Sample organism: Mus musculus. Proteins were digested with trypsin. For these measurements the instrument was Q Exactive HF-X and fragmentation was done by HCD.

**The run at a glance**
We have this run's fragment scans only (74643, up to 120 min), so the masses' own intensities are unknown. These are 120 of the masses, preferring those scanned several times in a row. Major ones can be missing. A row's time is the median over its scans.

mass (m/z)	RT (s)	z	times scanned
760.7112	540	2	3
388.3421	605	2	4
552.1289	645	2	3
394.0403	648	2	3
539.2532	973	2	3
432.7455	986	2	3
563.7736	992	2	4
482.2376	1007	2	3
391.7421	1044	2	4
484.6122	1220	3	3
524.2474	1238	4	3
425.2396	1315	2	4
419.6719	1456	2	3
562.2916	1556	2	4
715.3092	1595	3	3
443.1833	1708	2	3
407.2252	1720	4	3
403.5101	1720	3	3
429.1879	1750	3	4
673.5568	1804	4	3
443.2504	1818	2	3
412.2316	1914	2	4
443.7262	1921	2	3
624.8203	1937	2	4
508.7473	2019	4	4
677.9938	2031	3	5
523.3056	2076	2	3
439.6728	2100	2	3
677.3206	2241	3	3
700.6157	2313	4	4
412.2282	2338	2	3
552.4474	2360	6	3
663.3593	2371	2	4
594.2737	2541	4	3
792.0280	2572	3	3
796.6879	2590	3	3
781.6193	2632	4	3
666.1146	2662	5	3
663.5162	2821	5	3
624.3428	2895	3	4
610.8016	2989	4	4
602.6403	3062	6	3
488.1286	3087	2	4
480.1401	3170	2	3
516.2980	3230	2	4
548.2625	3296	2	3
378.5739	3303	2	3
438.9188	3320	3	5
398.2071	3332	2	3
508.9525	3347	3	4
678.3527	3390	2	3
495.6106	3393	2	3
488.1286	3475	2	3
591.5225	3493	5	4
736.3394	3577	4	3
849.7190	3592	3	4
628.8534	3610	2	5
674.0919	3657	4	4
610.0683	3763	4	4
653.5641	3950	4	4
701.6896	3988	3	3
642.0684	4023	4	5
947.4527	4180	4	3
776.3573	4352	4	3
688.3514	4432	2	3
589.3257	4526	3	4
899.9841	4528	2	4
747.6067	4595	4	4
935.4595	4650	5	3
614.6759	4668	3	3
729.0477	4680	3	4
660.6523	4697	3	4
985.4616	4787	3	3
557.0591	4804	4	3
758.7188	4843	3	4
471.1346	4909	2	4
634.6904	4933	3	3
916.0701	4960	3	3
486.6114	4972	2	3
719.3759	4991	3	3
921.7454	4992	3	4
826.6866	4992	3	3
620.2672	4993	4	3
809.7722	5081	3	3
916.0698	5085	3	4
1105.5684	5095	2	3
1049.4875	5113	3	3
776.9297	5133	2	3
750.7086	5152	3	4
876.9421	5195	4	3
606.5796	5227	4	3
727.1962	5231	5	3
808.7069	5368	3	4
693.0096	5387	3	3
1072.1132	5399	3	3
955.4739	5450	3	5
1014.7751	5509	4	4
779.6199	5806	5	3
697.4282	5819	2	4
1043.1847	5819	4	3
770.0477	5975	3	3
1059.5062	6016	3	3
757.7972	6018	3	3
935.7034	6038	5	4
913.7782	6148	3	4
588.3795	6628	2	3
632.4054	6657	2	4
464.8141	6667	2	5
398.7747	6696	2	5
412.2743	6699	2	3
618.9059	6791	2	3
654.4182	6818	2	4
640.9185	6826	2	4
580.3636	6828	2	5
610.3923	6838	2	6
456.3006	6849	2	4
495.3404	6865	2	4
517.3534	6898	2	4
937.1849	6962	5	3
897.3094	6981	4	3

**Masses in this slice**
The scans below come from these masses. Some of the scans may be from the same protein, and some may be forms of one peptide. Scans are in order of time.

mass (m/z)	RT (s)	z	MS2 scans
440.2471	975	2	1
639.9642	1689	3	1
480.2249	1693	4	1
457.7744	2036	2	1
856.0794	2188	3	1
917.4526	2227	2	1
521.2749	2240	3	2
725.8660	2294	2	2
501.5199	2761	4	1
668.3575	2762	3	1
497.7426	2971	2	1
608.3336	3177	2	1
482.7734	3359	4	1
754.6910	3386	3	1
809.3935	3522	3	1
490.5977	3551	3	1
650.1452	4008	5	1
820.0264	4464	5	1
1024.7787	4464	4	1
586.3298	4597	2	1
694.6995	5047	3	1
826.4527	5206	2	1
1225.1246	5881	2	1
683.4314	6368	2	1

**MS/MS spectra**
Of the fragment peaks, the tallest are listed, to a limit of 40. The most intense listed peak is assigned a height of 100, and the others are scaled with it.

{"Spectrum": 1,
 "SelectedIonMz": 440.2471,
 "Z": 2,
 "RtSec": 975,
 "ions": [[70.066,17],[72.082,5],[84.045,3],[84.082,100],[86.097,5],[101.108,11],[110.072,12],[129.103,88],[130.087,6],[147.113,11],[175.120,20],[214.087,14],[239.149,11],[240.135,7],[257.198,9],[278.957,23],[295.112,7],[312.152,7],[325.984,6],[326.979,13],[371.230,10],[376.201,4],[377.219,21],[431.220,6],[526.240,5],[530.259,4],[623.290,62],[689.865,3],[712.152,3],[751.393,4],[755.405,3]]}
Labelled peaks:
* 84.082 = K-NH3 immonium
* 623.290 = y5
* 175.120 = y1
* 70.066 = P immonium
* 101.108 = a1
* 257.198 = b2
* 312.152 = y5^2+
* 526.240 = y4
* 751.393 = y6
* 376.201 = y6^2+
Leading candidate: KKPGMYR (95%)

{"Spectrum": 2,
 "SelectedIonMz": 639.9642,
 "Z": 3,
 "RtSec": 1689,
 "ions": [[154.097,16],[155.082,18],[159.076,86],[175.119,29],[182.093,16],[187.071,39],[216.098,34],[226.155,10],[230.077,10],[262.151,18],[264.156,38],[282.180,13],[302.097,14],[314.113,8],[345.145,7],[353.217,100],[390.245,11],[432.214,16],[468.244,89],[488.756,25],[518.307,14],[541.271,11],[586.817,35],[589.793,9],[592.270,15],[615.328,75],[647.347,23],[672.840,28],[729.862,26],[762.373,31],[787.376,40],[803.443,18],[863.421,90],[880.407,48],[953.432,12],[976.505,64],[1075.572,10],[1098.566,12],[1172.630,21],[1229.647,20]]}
Labelled peaks:
* 863.421 = y7
* 159.076 = b2
* 615.328 = y11^2+
* 976.505 = y8
* 880.407 = y16^2+
* 787.376 = y14^2+
* 187.071 = internal GE
* 586.817 = y10^2+
* 216.098 = b3
* 762.373 = y6
* 175.119 = y1
* 672.840 = y12^2+
* 729.862 = y13^2+
* 488.756 = y8^2+
* 647.347 = y5
* 1172.630 = y10
* 1229.647 = y11
* 155.082 = internal GP
* 262.151 = y2
* 432.214 = y7^2+
* 302.097 = internal GED
* 518.307 = y4
* 390.245 = y3
* 230.077 = internal DN
* 1075.572 = y9
Leading candidate: SAGEDNDGPVLTDEQKSR (99%)

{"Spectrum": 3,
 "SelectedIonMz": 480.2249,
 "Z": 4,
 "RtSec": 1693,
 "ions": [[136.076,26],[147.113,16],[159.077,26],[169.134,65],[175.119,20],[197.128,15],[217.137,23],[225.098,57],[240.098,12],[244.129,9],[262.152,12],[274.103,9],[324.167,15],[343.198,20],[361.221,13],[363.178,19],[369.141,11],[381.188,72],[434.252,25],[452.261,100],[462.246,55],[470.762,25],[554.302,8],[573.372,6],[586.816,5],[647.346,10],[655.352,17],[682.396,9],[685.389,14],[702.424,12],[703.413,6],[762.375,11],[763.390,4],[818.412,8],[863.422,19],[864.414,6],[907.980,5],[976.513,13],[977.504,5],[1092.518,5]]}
The same neutral mass as scan 2, in a different charge state and at about the same time. Shared peaks include scan 2's b2, y1, y2, y5, y6, y7, y8 and y10^2+.
Labelled peaks:
* 159.077 = b2
* 175.119 = y1
* 863.422 = y7
* 976.513 = y8
* 262.152 = y2
* 762.375 = y6
* 647.346 = y5
* 586.816 = y10^2+
Leading candidate: SAGEDNDGPVLTDEQKSR (90%)

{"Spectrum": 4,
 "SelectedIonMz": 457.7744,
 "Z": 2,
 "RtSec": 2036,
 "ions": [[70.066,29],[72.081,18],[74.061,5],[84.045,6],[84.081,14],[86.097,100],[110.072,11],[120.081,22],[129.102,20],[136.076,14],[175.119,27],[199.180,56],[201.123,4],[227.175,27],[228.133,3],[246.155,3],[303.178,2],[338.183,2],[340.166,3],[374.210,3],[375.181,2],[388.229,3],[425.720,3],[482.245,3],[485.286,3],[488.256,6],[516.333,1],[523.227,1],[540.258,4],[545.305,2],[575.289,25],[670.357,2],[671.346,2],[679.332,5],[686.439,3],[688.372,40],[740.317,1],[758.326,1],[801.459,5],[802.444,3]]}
Labelled peaks:
* 86.097 = L/I immonium
* 199.180 = a2
* 688.372 = y6
* 175.119 = y1
* 227.175 = b2
* 575.289 = y5
* 488.256 = y4
* 84.045 = Q-NH3 immonium
* 801.459 = y7
* 201.123 = internal LS
* 374.210 = y3
* 671.346 = y6-NH3
* 670.357 = y6-H2O
* 303.178 = y2
Leading candidate: LLLSNAQR (99%)

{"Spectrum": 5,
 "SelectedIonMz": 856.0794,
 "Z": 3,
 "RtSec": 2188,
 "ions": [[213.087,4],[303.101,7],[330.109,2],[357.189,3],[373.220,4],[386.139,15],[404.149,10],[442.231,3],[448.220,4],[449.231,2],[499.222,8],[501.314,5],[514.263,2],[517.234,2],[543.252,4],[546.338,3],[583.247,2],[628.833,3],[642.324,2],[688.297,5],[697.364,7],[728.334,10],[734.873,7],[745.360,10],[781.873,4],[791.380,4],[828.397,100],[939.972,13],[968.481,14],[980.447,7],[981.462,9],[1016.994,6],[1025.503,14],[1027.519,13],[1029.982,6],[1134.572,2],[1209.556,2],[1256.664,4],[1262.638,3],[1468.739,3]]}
Labelled peaks:
* 386.139 = b3-H2O
* 968.481 = y20^2+
* 1025.503 = y21^2+
* 939.972 = y19^2+
* 1027.519 = y9
* 404.149 = b3
* 499.222 = b4-H2O
* 303.101 = b2
* 734.873 = y13^2+
* 1016.994 = y21-NH3^2+
* 688.297 = b6
* 1256.664 = y11
* 1468.739 = y13
* 442.231 = internal PDTK
* 628.833 = y11^2+
* 514.263 = y9^2+
* 517.234 = b4
Leading candidate: (+42.01)-METLNGPAGGGAPDTKPQPAGQHHR (90%)

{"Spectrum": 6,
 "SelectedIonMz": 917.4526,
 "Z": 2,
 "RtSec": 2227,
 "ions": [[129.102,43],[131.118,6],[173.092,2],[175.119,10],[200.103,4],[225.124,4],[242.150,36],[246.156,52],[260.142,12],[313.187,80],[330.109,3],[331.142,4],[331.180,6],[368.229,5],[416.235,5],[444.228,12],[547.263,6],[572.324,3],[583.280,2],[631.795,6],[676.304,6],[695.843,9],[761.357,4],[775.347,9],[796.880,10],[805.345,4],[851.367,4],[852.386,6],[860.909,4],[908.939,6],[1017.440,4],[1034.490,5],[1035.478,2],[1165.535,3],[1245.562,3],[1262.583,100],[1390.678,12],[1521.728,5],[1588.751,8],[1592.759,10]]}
Labelled peaks:
* 1262.583 = y10
* 313.187 = b3
* 246.156 = y2
* 242.150 = b2
* 1390.678 = y11
* 260.142 = internal MK
* 444.228 = b4
* 1592.759 = y13
* 796.880 = y13^2+
* 175.119 = y1
* 695.843 = y11^2+
* 1588.751 = b13
* 908.939 = p-NH3^2+
* 676.304 = y5
* 547.263 = y4
* 631.795 = y10^2+
* 331.180 = internal AMK
* 1034.490 = y8
* 416.235 = a4
* 1521.728 = y12
* 860.909 = y14^2+
* 331.142 = internal QAM
* 805.345 = y6
* 200.103 = internal QA
* 225.124 = b2-NH3
* 761.357 = y12^2+
* 1245.562 = y10-NH3
* 1165.535 = y9
* 572.324 = b5
Leading candidate: IQAMKPMTKEEWDAR (99%)

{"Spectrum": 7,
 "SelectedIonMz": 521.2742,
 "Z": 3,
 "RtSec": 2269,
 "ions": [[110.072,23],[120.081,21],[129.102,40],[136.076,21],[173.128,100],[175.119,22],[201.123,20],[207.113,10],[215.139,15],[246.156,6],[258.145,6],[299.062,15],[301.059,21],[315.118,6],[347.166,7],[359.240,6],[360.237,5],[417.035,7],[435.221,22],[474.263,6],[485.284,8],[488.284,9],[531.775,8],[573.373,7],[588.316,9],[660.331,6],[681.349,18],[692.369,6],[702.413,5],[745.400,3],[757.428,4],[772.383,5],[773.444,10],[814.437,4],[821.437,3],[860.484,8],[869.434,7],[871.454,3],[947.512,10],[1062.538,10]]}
Labelled peaks:
* 173.128 = a2
* 129.102 = y1-H2O
* 201.123 = b2
* 681.349 = y14^2+
* 947.512 = y10
* 1062.538 = y11
* 773.444 = y8
* 588.316 = y12^2+
* 531.775 = y11^2+
* 860.484 = y9
* 573.373 = y6
* 474.263 = y10^2+
* 258.145 = b3
* 702.413 = y7
Leading candidate: SLGELDSSAEGKGALK (99%)

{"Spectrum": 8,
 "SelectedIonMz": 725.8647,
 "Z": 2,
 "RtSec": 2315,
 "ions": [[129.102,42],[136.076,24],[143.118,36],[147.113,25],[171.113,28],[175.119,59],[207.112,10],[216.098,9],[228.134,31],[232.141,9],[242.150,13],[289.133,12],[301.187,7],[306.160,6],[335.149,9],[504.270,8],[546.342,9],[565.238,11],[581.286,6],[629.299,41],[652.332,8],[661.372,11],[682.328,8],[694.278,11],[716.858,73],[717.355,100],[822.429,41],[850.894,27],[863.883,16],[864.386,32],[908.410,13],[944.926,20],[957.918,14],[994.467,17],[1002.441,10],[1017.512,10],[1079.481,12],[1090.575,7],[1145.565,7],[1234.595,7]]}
Labelled peaks:
* 717.355 = p-NH3^2+
* 716.858 = p-H2O^2+
* 175.119 = y1
* 822.429 = y7
* 629.299 = b6
* 143.118 = internal GL-CO
* 171.113 = internal GL
* 994.467 = y9
* 242.150 = internal GLA
* 289.133 = y2-NH3
* 1017.512 = b10
* 335.149 = b7-NH3^2+
* 1145.565 = b11
* 1234.595 = y11-NH3
* 306.160 = y2
* 581.286 = y4
Leading candidate: QATRGDGLAFQMR (99%)

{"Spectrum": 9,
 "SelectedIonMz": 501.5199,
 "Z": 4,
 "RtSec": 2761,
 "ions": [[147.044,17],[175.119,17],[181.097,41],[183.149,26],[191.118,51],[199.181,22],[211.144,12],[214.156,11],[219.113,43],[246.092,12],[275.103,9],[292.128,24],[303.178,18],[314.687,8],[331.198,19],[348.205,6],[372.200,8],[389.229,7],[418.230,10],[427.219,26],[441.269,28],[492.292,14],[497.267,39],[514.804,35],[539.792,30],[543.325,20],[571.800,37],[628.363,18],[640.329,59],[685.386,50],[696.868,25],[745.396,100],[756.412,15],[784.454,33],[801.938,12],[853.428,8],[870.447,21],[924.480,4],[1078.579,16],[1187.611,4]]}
Labelled peaks:
* 497.267 = p-NH3^4+
* 539.792 = y10^2+
* 543.325 = y5
* 175.119 = y1
* 1078.579 = y10
* 372.200 = b4
Leading candidate: RGASQASGPLPGPHFPLTGR (60%)

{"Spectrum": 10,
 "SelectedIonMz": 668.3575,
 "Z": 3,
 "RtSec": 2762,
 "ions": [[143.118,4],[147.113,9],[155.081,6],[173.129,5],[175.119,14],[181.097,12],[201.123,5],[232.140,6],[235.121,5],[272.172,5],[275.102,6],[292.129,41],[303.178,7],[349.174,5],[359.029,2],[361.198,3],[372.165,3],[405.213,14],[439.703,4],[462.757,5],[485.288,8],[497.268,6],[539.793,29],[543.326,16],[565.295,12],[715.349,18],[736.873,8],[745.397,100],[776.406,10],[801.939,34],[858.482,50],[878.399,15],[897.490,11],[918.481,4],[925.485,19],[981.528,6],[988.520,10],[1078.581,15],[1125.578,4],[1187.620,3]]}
Labelled peaks:
* 539.793 = y10^2+
* 925.485 = b10
* 715.349 = b8
* 543.326 = y5
* 1078.581 = y10
* 175.119 = y1
* 897.490 = a10
* 232.140 = y2
* 981.528 = y9
* 349.174 = b8-H2O^2+
* 462.757 = y8^2+
Leading candidate: RGASQASGPLPGPHFPLTGR (90%)

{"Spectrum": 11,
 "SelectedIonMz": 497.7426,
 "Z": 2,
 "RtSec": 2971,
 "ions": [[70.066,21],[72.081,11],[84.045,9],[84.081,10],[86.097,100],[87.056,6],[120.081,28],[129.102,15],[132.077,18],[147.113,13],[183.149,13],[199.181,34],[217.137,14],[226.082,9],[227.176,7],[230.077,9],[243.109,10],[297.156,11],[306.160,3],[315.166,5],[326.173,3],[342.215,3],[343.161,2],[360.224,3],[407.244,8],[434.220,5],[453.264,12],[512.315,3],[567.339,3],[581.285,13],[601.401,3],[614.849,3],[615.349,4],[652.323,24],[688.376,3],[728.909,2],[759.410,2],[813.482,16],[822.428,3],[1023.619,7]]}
Against scan 8, this peptide measures about 456.24 Da lighter. The peaks in common include scan 8's y2, y4 and y7.
Labelled peaks:
* 86.097 = L/I immonium
* 120.081 = F immonium
* 652.323 = y5
* 581.285 = y4
* 84.045 = Q-NH3 immonium
* 230.077 = b3
* 315.166 = a4
* 434.220 = y3
* 822.428 = y7
* 306.160 = y2
* 343.161 = b4
Leading candidate: GDGLAFQMR (99%)
Likely interfering peptide: LINQPLPDLKNVK, 3+, precursor 497.97. Ions: y1 147.113, b2 227.176, y3 360.224, y5 601.401, y7 813.482, y9 1023.619

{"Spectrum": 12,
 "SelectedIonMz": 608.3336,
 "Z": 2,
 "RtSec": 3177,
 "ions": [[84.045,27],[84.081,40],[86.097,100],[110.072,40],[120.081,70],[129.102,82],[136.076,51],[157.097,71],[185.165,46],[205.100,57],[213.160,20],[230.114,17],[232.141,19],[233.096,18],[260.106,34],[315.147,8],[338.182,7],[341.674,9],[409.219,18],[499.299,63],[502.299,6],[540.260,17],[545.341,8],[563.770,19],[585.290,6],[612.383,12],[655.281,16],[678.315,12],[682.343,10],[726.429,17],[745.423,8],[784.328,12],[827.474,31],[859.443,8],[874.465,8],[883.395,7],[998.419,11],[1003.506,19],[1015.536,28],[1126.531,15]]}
Labelled peaks:
* 86.097 = L/I immonium
* 185.165 = a2
* 84.045 = E-H2O immonium
* 213.160 = b2
* 1003.506 = y9
* 232.141 = y2
* 874.465 = y8
* 745.423 = y7
* 545.341 = y5
Leading candidate: LVEEEASILGR (99%)

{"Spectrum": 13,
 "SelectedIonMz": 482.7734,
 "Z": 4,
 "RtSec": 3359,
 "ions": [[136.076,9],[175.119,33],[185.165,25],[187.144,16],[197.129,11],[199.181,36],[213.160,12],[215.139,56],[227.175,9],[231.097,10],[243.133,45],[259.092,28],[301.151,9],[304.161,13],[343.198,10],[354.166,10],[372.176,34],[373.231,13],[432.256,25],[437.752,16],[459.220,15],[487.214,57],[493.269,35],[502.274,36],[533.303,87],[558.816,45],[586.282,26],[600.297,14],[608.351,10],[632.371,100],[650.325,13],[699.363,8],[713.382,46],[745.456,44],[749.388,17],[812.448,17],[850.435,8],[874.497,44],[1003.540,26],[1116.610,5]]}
Labelled peaks:
* 632.371 = y5
* 533.303 = y4
* 215.139 = internal LE-CO
* 713.382 = b7
* 243.133 = internal LE
* 558.816 = y9^2+
* 874.497 = y7
* 745.456 = y6
* 502.274 = y8^2+
* 199.181 = a2
* 493.269 = y8-H2O^2+
* 372.176 = internal LEE
* 175.119 = y1
* 259.092 = internal EE
* 1003.540 = y8
* 432.256 = y3
* 185.165 = internal VL-CO
* 812.448 = b8
* 437.752 = y7^2+
* 373.231 = y6^2+
* 304.161 = y2
* 213.160 = internal VL
* 231.097 = internal EE-CO
* 354.166 = internal LEE-H2O
* 608.351 = y10^2+
* 301.151 = internal KGD
* 227.175 = b2
Leading candidate: LIKGDGEVLEEIVTKER (99%)

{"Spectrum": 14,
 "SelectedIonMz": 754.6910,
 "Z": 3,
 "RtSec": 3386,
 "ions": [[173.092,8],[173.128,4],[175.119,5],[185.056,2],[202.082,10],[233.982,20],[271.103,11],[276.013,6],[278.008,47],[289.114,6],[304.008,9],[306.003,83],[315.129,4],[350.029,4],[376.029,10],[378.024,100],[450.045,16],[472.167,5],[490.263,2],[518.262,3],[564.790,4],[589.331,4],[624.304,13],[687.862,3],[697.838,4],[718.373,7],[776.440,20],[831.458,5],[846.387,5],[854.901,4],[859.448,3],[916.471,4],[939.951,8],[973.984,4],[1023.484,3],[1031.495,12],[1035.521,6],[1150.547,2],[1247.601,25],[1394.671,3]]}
Labelled peaks:
* 1031.495 = y17^2+
* 173.092 = a2
* 718.373 = y6
* 175.119 = y1
* 831.458 = y7
* 916.471 = y15^2+
* 589.331 = y5
* 973.984 = y16^2+
* 687.862 = y11^2+
* 859.448 = y14^2+
* 490.263 = y4
Leading candidate: AEDDNETLRQQMIEVEVSR (90%)

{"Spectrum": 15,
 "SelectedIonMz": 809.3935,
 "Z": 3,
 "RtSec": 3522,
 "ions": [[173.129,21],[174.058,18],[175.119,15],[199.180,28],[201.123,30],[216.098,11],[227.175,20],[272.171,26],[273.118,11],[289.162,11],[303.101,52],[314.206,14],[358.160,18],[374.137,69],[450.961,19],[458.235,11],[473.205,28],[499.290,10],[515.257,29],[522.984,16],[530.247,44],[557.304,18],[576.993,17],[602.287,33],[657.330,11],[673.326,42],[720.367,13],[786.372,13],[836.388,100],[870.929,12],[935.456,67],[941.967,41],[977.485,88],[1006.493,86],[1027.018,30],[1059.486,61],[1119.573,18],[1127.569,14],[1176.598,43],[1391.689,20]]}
Labelled peaks:
* 977.485 = y18^2+
* 374.137 = b3
* 303.101 = b2
* 941.967 = y17^2+
* 1027.018 = y19^2+
* 473.205 = b4
* 272.171 = y2
* 174.058 = b1
* 557.304 = y5
* 175.119 = y1
* 786.372 = y7
* 870.929 = y15^2+
Leading candidate: (+42.01)-MEAVAAAEVTERKPDNDGVEPR (90%)
Likely interfering peptide: LLSQGLAVYASPENR, 2+, precursor 809.43. Ions: b2 227.175, y2 289.162, b3 314.206, b5 499.290, y4 515.257, y5 602.287, y6 673.326, y7 836.388, y8 935.456, y9 1006.493, y10 1119.573, y11 1176.598, y13 1391.689

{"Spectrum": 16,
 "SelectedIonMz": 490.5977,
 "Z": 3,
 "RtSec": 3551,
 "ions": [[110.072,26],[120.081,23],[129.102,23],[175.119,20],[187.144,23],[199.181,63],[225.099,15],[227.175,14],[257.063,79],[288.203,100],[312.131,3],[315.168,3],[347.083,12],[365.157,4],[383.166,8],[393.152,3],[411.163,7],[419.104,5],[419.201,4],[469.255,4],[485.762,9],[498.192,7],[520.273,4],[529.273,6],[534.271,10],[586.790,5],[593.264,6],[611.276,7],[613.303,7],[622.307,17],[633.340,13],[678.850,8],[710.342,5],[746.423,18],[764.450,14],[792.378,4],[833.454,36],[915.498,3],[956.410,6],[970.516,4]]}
Labelled peaks:
* 288.203 = y2
* 199.181 = a2
* 833.454 = y7
* 110.072 = H immonium
* 175.119 = y1
* 746.423 = y6
* 622.307 = y11^2+
* 225.099 = internal SH
* 227.175 = b2
* 633.340 = y5
* 534.271 = y4
* 485.762 = y8^2+
* 678.850 = y12^2+
* 613.303 = y11-H2O^2+
* 411.163 = internal ADSH
* 529.273 = y9^2+
* 586.790 = y10^2+
* 520.273 = y9-H2O^2+
* 970.516 = y8
* 312.131 = internal SHS
Leading candidate: LLADSHSLVMDLR (99%)

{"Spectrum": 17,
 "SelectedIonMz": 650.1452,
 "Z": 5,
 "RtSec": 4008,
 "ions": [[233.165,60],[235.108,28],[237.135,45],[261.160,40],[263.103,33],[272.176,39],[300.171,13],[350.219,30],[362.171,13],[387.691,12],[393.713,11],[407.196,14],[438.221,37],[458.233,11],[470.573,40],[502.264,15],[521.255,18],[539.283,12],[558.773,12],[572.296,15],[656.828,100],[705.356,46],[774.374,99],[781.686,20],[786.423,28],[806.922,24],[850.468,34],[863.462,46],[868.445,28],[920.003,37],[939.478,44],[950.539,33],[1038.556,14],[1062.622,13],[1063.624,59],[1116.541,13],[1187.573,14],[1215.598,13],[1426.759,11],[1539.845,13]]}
Labelled peaks: none made
Leading candidate: none found

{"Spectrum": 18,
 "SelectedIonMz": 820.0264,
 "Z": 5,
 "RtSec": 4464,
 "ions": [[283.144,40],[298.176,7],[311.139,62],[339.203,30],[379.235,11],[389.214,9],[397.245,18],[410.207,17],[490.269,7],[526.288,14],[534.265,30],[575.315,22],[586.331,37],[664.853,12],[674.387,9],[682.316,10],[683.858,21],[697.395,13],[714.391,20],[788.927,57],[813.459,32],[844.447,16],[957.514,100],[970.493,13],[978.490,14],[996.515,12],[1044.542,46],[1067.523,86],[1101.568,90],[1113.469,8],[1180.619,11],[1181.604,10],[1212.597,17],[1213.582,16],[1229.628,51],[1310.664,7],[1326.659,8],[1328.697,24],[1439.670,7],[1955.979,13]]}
Labelled peaks:
* 1067.523 = y11
* 788.927 = y16^2+
* 339.203 = internal PIQ
* 534.265 = y11^2+
* 683.858 = y14^2+
* 714.391 = y21^3+
* 397.245 = internal PISV
* 844.447 = y17-NH3^2+
* 978.490 = b18^2+
* 526.288 = y16^3+
* 1955.979 = b18
* 1180.619 = y12
* 298.176 = internal PIS
Leading candidate: ATTENLLNLVDQEERSAAPEPIQPISVIPGSGGEKGNHK (60%)

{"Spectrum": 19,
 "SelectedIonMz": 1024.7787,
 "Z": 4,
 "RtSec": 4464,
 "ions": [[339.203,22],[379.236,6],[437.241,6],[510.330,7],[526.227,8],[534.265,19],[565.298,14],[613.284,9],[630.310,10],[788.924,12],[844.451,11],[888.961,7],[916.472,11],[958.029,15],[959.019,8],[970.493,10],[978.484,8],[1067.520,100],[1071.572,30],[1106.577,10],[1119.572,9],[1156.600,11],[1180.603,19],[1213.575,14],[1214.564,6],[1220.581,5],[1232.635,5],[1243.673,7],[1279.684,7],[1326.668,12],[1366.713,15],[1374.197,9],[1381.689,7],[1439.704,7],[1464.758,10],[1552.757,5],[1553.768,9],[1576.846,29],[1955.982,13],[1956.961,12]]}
Labelled peaks:
* 1067.520 = y11
* 1576.846 = y16
* 339.203 = internal PIQ
* 534.265 = y11^2+
* 1180.603 = y12
* 1366.713 = y14
* 958.029 = y19^2+
* 565.298 = internal PEPIQ
* 1955.982 = b18
* 788.924 = y16^2+
* 844.451 = y17-NH3^2+
* 1106.577 = y22^2+
* 630.310 = b6
* 613.284 = b6-NH3
* 1553.768 = b14-H2O iso1
* 978.484 = b18^2+
* 510.330 = internal PISVI
* 1279.684 = y13
* 437.241 = internal PEPI
* 1552.757 = b14-H2O
Leading candidate: ATTENLLNLVDQEERSAAPEPIQPISVIPGSGGEKGNHK (60%)

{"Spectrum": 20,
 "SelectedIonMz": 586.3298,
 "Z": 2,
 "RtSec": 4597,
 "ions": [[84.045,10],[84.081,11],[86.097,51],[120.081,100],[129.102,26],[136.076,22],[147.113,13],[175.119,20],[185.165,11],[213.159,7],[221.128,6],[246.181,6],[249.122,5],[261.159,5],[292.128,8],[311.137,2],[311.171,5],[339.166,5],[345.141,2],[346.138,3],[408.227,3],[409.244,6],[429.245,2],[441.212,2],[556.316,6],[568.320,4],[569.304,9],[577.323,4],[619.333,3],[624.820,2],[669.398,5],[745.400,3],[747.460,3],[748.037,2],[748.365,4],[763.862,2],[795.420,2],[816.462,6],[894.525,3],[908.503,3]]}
Labelled peaks:
* 120.081 = F immonium
* 86.097 = L/I immonium
* 129.102 = y1-H2O
* 136.076 = Y immonium
* 147.113 = y1
* 84.081 = K-NH3 immonium
* 84.045 = Q-NH3 immonium
* 409.244 = y3
* 246.181 = y2
* 556.316 = y4
* 816.462 = y6
* 261.159 = internal IF
* 339.166 = b3-NH3
* 669.398 = y5
* 577.323 = p-H2O^2+
* 745.400 = b6-H2O
* 408.227 = internal FLF
* 311.137 = internal FY
Leading candidate: QNIFLFYVK (99%)

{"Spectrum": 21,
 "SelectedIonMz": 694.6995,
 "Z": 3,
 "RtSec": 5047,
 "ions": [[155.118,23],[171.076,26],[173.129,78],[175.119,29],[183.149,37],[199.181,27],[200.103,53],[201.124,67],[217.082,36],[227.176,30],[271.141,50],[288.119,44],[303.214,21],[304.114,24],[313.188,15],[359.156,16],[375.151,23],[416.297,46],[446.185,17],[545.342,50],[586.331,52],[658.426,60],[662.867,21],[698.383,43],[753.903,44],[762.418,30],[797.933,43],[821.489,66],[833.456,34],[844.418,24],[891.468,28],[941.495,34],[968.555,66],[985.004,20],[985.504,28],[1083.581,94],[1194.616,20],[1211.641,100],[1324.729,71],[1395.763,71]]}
Labelled peaks:
* 1211.641 = y9
* 1083.581 = y8
* 173.129 = a2
* 1395.763 = y11
* 1324.729 = y10
* 201.124 = b2
* 821.489 = y6
* 968.555 = y7
* 658.426 = y5
* 200.103 = internal AQ
* 271.141 = internal AAQ
* 545.342 = y4
* 416.297 = y3
* 753.903 = y12-NH3^2+
* 288.119 = internal TDA
* 698.383 = y11^2+
* 797.933 = y13^2+
* 217.082 = internal TD
* 941.495 = y16^2+
* 833.456 = y14^2+
* 762.418 = y12^2+
* 985.504 = y17^2+ iso1
* 304.114 = internal STD
* 375.151 = internal STDA
* 662.867 = y10^2+
* 303.214 = y2
* 985.004 = y17^2+
* 1194.616 = y9-NH3
* 359.156 = internal TDAA
* 313.188 = internal QAL
Leading candidate: LSTDAAQALQDFYLELRK (99%)

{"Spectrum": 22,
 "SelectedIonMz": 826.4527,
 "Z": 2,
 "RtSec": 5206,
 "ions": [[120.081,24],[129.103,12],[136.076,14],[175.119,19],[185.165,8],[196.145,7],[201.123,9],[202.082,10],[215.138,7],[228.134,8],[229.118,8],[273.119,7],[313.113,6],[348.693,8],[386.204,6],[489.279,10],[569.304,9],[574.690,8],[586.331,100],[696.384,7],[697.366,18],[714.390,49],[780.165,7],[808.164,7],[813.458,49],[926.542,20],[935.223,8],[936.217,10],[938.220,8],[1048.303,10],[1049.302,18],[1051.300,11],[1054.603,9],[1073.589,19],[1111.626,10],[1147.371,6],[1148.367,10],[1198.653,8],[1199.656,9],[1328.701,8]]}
Labelled peaks: none made
Leading candidate: no reliable match

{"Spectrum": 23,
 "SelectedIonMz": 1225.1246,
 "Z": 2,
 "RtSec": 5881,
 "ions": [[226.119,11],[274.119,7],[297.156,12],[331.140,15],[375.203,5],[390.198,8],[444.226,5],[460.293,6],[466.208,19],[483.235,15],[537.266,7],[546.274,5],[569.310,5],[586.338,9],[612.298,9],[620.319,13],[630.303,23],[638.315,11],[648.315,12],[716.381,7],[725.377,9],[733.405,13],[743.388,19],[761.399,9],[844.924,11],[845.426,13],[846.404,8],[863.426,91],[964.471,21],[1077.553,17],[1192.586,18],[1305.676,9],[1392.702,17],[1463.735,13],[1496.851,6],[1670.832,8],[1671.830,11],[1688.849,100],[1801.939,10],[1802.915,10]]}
Labelled peaks:
* 1688.849 = y15
* 863.426 = y7
* 630.303 = b6-H2O
* 964.471 = y8
* 743.388 = b7-H2O
* 1192.586 = y10
* 1077.553 = y9
* 1392.702 = y12
* 331.140 = b3
* 483.235 = b5-H2O
* 1463.735 = y13
* 620.319 = a6
* 845.426 = y15^2+ iso1
* 733.405 = a7
* 648.315 = b6
* 297.156 = internal PQA
* 638.315 = y5
* 1671.830 = y15-NH3
* 844.924 = y15^2+
* 226.119 = internal PQ
* 1801.939 = y16
* 761.399 = b7
* 1305.676 = y11
* 612.298 = internal PQASID
* 1670.832 = y15-H2O
* 846.404 = y7-NH3
* 390.198 = y3
* 274.119 = b2
* 537.266 = y4
* 375.203 = internal GLGF
* 444.226 = b4
Leading candidate: SWGLGFLPQASIDLTPQTFNEK (99%)

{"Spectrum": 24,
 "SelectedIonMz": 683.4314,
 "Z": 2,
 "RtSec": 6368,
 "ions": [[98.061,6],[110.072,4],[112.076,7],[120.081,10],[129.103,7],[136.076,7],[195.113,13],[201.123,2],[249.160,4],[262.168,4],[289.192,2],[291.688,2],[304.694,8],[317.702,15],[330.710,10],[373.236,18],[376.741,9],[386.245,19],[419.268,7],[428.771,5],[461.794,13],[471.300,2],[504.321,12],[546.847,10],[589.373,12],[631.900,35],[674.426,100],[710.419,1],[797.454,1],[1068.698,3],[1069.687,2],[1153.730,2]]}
Labelled peaks: none made
Leading candidate: unknown

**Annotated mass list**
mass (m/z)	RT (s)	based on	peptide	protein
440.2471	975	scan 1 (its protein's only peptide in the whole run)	KKPGMYR	Btg3 (rests on one peptide)
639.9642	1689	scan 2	SAGEDNDGPVLTDEQKSR	Arl6ip4
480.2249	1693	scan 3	SAGEDNDGPVLTDEQKSR	Arl6ip4
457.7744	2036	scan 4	LLLSNAQR	Mtcl1
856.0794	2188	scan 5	(+42.01)-METLNGPAGGGAPDTKPQPAGQHHR	Mtcl1
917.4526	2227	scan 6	IQAMKPMTKEEWDAR	Arl6ip4
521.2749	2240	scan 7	SLGELDSSAEGKGALK	Mtcl1
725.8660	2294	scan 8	QATRGDGLAFQMR	Arl6ip4
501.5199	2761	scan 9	RGASQASGPLPGPHFPLTGR (uncertain)	Trip6, if the peptide is right
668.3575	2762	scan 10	RGASQASGPLPGPHFPLTGR	Trip6
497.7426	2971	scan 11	GDGLAFQMR	Arl6ip4
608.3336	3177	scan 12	LVEEEASILGR	Mtcl1
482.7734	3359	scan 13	LIKGDGEVLEEIVTKER	Arl6ip4
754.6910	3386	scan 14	AEDDNETLRQQMIEVEVSR	Mtcl1
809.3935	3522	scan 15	(+42.01)-MEAVAAAEVTERKPDNDGVEPR	Ccdc97
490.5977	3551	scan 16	LLADSHSLVMDLR	Mtcl1
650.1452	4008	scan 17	unknown	-
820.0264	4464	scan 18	ATTENLLNLVDQEERSAAPEPIQPISVIPGSGGEKGNHK (uncertain)	Tab3, if the peptide is right
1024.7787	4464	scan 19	ATTENLLNLVDQEERSAAPEPIQPISVIPGSGGEKGNHK (uncertain)	Tab3, if the peptide is right
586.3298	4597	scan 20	QNIFLFYVK	Mtcl1
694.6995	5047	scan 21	LSTDAAQALQDFYLELRK	Mcm8
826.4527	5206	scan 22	unknown	-
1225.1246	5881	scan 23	SWGLGFLPQASIDLTPQTFNEK	Dnajc10
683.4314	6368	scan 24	unknown	-

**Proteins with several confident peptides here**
- Scans 2, 3, 6, 8, 11 and 13: 5 peptides of ADP-ribosylation factor-like protein 6-interacting protein 4 (Arl6ip4, Q9JM93). These scans cover residues 140-172, 189-205 and 212-224 of its 229 residues.
- Scans 4, 5, 7, 12, 14, 16 and 20: 7 peptides of Microtubule cross-linking factor 1 (Mtcl1, Q3UHU5). These scans cover residues 1-25, 441-459, 565-575, 713-720, 1026-1034, 1187-1202 and 1211-1223 of its 1945 residues.